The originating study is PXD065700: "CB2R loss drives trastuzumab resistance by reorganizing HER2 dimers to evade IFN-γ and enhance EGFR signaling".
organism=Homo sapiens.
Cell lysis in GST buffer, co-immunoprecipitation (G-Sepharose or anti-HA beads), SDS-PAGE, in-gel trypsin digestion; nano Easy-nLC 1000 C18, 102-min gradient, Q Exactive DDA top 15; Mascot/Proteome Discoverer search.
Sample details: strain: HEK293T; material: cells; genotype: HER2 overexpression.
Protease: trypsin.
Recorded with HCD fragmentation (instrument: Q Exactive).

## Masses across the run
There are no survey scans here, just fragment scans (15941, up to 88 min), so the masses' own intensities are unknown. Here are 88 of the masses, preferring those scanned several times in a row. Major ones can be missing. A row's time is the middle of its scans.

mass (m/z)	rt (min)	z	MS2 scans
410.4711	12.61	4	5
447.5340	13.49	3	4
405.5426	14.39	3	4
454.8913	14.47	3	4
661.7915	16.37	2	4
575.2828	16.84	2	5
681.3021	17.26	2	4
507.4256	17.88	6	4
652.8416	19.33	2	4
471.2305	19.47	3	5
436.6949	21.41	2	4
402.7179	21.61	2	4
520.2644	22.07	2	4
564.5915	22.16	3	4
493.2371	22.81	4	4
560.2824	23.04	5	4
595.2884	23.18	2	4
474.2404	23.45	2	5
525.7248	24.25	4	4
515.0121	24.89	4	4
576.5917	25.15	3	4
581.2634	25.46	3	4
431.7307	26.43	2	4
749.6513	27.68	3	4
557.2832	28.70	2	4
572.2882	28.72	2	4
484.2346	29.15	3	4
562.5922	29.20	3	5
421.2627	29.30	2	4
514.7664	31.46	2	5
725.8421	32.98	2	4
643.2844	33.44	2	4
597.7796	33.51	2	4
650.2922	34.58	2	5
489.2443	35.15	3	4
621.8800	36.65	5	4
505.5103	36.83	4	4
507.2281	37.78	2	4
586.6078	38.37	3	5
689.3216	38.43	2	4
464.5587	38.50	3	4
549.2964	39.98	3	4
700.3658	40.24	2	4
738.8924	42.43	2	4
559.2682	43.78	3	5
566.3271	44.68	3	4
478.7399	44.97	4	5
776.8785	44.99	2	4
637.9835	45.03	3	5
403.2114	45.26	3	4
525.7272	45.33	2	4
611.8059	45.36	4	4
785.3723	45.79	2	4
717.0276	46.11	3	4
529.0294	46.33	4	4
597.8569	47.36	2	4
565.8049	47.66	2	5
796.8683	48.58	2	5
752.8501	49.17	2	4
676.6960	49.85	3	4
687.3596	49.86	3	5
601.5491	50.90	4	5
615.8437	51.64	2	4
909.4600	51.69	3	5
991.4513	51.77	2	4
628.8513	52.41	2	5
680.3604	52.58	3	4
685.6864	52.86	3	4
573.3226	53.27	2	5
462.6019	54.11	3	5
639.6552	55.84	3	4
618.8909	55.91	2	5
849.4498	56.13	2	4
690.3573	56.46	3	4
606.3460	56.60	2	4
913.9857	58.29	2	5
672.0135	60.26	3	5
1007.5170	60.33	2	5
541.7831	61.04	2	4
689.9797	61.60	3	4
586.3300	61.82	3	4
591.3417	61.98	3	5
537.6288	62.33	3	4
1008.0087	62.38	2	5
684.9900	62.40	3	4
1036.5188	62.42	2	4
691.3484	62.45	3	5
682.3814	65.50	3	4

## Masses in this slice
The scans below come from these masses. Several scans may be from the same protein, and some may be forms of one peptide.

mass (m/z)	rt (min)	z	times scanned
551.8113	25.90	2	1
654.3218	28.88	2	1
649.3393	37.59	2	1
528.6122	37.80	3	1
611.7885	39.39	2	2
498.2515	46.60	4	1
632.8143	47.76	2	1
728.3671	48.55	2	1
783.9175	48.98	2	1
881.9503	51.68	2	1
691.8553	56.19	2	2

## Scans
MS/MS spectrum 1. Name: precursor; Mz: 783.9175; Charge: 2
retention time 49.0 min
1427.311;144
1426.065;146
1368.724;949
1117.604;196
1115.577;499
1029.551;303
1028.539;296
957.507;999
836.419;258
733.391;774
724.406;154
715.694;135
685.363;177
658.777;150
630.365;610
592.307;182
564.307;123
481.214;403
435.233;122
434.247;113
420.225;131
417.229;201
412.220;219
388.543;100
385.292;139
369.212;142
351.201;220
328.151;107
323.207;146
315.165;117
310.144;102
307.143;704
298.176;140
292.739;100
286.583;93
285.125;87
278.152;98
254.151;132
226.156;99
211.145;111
Potential peptides:
  TPPGVSAPTEPLLC[Carbamidomethyl]K, confident
Protein: RNA-binding motif, single-stranded-interacting protein 1 (RBMS1, P29558)
Ions assigned: y8 957.507, y13 1368.724, y14++ 733.391, y2 307.143, y5 630.365, y10 1115.577, y9 iso1 1029.551, y9 1028.539, int. PPGV 351.201, int. PGVSA 412.220, b7-H2O 592.307, int. PGV 254.151, y3 420.225, int. GVSA 315.165, int. PL 211.145, int. PTE 328.151, b3-H2O 278.152

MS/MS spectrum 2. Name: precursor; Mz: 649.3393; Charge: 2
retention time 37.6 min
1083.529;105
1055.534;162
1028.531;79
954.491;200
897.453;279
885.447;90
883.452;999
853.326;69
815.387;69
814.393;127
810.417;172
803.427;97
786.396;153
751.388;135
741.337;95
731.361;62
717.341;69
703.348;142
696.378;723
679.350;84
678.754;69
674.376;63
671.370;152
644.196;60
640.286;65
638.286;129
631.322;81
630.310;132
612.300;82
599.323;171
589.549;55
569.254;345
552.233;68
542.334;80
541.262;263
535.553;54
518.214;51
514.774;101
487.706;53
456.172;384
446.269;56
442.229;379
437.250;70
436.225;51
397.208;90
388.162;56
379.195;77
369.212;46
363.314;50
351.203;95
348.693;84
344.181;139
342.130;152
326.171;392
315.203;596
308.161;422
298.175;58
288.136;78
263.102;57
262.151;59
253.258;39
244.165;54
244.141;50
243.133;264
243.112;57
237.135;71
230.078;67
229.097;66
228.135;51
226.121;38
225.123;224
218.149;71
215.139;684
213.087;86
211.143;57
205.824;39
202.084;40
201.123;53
Potential peptides:
  ELTAPDENIPAK, confident
Protein: DNA topoisomerase 1 (TOP1, P11387)
Ions assigned: y8 883.452, a2 215.139, y3 315.203, b3-H2O 326.171, int. PDEN 456.172, y8++ 442.229, int. PDENI 569.254, b2 243.133, b2-H2O 225.123, y9 954.491, y10 1055.534, y7 786.396, int. PDE 342.130, y6 671.370, b3 344.181, b4-H2O 397.208, int. PD 213.087, y5 542.334, y2 218.149, y3-NH3 298.175, int. IP 211.143, y2-NH3 201.123, int. NI 228.135

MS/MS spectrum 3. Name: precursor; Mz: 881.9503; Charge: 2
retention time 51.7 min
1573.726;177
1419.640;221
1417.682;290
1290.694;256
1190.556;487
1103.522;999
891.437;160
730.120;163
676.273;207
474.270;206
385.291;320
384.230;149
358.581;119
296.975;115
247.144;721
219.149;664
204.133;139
Potential peptides:
  VFVGGLSPDTSEEQIK[Carbamidomethyl], unlikely
  VFVGGLSPDTSEE[Carbamidomethyl]QIK, unlikely
  VFVGGLSPDTSE[Carbamidomethyl]EQIK, unlikely
Protein: Heterogeneous nuclear ribonucleoprotein D-like (HNRNPDL, O14979), if the peptide is right
Ions assigned (best match): y9 1103.522, b2 247.144, a2 219.149, y10 1190.556, y13 1417.682, y7 891.437, y1 204.133

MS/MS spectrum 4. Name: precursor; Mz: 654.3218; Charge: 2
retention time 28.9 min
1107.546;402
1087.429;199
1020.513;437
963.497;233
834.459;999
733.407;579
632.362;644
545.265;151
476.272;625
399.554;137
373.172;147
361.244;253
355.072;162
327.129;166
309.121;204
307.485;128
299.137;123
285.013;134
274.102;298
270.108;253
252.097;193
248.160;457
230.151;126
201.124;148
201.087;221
Potential peptides:
  EASGETTGVDITK, confident
Protein: Zinc finger CCCH domain-containing protein 11A (ZC3H11A, O75152)
Ions assigned: y8 834.459, y6 632.362, y4 476.272, y7 733.407, y2 248.160, y10 1020.513, y11 1107.546, int. SGE 274.102, b3-H2O 270.108, y3 361.244, y9 963.497, b2 201.087, b4-H2O 327.129, y11-H2O++ 545.265, int. TGVD 373.172, y2-H2O 230.151

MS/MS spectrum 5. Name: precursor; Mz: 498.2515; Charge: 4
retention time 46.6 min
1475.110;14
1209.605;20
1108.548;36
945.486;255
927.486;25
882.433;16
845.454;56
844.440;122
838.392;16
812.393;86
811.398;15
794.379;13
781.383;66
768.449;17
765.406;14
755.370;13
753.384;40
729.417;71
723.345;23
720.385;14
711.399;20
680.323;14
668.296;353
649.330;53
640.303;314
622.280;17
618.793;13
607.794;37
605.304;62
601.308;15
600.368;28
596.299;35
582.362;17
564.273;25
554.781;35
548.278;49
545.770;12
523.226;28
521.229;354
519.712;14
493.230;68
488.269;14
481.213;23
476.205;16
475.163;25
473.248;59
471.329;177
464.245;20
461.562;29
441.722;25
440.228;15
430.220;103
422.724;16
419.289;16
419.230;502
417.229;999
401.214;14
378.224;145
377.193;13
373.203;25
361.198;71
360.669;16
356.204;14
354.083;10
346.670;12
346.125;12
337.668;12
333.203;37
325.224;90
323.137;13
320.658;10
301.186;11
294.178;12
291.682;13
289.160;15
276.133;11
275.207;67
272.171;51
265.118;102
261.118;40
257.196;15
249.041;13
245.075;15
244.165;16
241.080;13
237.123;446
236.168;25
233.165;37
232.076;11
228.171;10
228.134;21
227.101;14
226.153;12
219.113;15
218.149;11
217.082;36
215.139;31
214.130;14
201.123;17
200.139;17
Potential peptides:
  RGFC[Carbamidomethyl]FITYTDEEPVKK, confident
Protein: Heterogeneous nuclear ribonucleoprotein D-like (HNRNPDL, O14979)
Ions assigned: b4 521.229, b5 668.296, a5 640.303, y8 945.486, y4 471.329, y7 844.440, int. PVK 325.224, b3 361.198, y6 729.417, a4 493.230, y2 275.207, b6 781.383, y10++ 605.304, y8++ 473.248, b4++ 261.118, a6 753.384, a3 333.203, y9 1108.548, y10-H2O++ 596.299, y9++ 554.781, y5 600.368, y8-H2O 927.486, b7++ 441.722, y4++ 236.168, int. TDEE 475.163, y6-H2O 711.399, y8-H2O++ 464.245, y10 1209.605, y5-H2O 582.362, b10-H2O++ 622.280, b7 882.433, y7++ 422.724, y2-H2O 257.196, b2 214.130, y6-H2O++ 356.204, y5-H2O++ 291.682, y9-H2O++ 545.770, int. TDE 346.125

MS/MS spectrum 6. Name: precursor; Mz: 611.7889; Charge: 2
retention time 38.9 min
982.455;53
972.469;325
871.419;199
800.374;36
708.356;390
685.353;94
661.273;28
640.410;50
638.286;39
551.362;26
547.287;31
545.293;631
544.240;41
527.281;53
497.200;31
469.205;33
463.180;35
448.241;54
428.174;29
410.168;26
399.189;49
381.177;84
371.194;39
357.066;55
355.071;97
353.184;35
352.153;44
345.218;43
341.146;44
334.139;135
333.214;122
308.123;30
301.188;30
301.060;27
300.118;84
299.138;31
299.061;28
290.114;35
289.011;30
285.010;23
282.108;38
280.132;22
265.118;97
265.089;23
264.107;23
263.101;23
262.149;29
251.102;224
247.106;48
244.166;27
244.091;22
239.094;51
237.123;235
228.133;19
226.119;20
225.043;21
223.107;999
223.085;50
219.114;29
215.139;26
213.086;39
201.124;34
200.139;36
Potential peptides:
  SYTYYPDSVK, confident
Ions assigned: a2 223.107, y5 545.293, y6 708.356, y8 972.469, int. YT-CO 237.123, b2 251.102, y7 871.419, b3-H2O 334.139, y3 333.214, int. YT 265.118, int. PDS 300.118, y4 448.241, y5-H2O 527.281, int. PDSV 399.189, int. YT-H2O 247.106, b3 352.153, int. PD 213.086, int. PDS-H2O 282.108, int. YPDS 463.180, b4-H2O 497.200

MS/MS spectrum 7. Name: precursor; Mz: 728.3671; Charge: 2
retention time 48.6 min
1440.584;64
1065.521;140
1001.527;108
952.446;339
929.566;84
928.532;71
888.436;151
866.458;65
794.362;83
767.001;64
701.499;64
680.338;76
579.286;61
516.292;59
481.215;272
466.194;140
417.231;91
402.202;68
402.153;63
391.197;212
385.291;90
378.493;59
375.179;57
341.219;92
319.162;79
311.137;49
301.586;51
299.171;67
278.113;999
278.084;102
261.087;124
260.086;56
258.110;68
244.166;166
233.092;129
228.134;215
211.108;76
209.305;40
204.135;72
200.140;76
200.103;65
Potential peptides:
  YNILGTNTIM[Oxidation]D[Carbamidomethyl]K, possible
  YNILGTNTIM[Oxidation]DK[Carbamidomethyl], unlikely
Protein: Heterogeneous nuclear ribonucleoprotein U (HNRNPU, Q00839), if the peptide is right
Ions assigned (best match): b2 278.113, y8 952.446, int. NI 228.134, b3 391.197, y8-CH4SO 888.436, y9 1065.521, y3 466.194, b2-NH3 261.087, y9-CH4SO 1001.527, int. NIL 341.219, y6 794.362, y2 319.162, y5 680.338, int. NI-CO 200.140, y4 579.286

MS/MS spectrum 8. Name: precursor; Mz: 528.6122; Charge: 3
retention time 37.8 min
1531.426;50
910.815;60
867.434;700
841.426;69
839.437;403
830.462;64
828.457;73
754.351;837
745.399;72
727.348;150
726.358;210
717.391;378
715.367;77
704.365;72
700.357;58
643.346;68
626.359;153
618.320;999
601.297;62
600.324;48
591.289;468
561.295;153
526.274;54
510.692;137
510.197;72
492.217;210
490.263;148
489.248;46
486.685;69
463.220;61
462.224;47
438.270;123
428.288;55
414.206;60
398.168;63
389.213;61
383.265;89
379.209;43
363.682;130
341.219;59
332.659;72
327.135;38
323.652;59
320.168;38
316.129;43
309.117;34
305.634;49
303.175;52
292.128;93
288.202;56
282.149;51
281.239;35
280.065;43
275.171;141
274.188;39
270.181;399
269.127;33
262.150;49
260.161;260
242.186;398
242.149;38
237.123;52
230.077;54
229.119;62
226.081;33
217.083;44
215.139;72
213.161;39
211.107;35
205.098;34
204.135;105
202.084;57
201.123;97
Potential peptides:
  YRGDVYLVGATNAGK, confident
Protein: Nitric oxide-associated protein 1 (NOA1, Q8NC60)
Ions assigned: y7 618.320, b6 754.351, b7 867.434, b5 591.289, a7 839.437, int. LVG 270.181, y8 717.391, a6 726.358, b4 492.217, y6 561.295, y5 490.263, y3 275.171, y2 204.135, y9 830.462, y7-NH3 601.297, y4 389.213, int. LVGA 341.219, y8-NH3 700.357, y5-NH3++ 237.123, int. LV 213.161, b2 320.168

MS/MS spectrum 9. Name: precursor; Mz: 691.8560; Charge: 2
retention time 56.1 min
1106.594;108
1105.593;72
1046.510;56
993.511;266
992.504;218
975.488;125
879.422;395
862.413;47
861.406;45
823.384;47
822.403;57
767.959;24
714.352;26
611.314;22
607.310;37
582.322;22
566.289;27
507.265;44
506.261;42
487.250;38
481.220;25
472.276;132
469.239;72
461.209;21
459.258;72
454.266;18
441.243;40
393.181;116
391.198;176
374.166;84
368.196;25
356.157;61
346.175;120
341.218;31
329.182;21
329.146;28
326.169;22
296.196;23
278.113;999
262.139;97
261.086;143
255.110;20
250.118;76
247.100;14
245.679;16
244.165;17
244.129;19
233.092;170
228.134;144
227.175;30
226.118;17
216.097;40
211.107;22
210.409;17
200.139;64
Potential peptides:
  YNILGTNTIMDK, confident
Protein: Heterogeneous nuclear ribonucleoprotein U (HNRNPU, Q00839)
Ions assigned: b2 278.113, y8 879.422, y9 iso1 993.511, y9 992.504, b3 391.198, int. NI 228.134, b2-NH3 261.086, y9-NH3 975.488, y3 393.181, y2 262.139, b3-NH3 374.166, a2 250.118, y10 1105.593, int. NI-CO 200.139, y7 822.403, y8-H2O iso1 862.413, y8-H2O 861.406, y4 506.261, int. TN 216.097, b4-NH3 487.250, y5 607.310, int. NIL 341.218, int. IL 227.175, int. TIMD 461.209, int. NTI 329.182, y2-H2O 244.129

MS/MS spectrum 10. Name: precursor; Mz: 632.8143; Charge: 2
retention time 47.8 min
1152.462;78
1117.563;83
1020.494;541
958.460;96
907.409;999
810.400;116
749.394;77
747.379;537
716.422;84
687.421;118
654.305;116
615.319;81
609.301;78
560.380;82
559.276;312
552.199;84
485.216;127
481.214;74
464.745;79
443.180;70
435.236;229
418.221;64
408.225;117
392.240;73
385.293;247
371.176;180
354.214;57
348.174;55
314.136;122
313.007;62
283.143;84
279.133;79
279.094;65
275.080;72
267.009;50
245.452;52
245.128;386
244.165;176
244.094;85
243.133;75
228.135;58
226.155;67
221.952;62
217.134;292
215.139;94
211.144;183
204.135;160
Potential peptides:
  FPIC[Carbamidomethyl]NPTPYR, confident
Protein: Nitric oxide-associated protein 1 (NOA1, Q8NC60)
Ions assigned: y7 907.409, y8 1020.494, y6 747.379, b2 245.128, y9++ 559.276, a2 217.134, y3 435.236, int. PI 211.144, int. PIC[Carbamidomethyl] 371.176, int. PIC[Carbamidomethyl]N 485.216, y5-H2O 615.319, int. C[Carbamidomethyl]N 275.080

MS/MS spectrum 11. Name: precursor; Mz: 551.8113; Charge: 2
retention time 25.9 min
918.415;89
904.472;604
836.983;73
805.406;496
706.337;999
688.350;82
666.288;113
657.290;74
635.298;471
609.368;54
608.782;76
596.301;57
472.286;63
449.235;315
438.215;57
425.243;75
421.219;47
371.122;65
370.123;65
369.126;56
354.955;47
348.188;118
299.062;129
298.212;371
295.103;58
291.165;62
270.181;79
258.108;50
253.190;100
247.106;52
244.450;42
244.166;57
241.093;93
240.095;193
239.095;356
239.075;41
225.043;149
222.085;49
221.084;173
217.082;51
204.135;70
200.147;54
Potential peptides:
  VVVVAGETGSGK, confident
Protein: ATP-dependent RNA helicase DHX29 (DHX29, Q7Z478)
Ions assigned: y8 706.337, y10 904.472, y9 805.406, y7 635.298, b3 298.212, y5 449.235, y4 348.188, int. VVA 270.181, y2 204.135, y3 291.165, int. AGE 258.108

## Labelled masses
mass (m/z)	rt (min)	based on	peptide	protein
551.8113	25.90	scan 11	VVVVAGETGSGK	DHX29
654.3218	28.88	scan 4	EASGETTGVDITK	ZC3H11A
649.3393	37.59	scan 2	ELTAPDENIPAK	TOP1
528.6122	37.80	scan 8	YRGDVYLVGATNAGK	NOA1
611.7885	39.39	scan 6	SYTYYPDSVK	-
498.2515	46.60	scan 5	RGFC[Carbamidomethyl]FITYTDEEPVKK	HNRNPDL
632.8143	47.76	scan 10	FPIC[Carbamidomethyl]NPTPYR	NOA1
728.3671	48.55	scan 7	YNILGTNTIM[Oxidation]D[Carbamidomethyl]K (only a guess)	HNRNPU, if the peptide is right
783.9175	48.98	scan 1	TPPGVSAPTEPLLC[Carbamidomethyl]K	RBMS1
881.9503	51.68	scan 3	VFVGGLSPDTSEEQIK[Carbamidomethyl] (only a guess)	HNRNPDL, if the peptide is right
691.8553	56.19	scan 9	YNILGTNTIMDK	HNRNPU

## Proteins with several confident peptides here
- Scans 8 and 10: 2 peptides of Nitric oxide-associated protein 1 (NOA1, Q8NC60). These scans cover residues 337-351 and 390-399 of its 698 residues.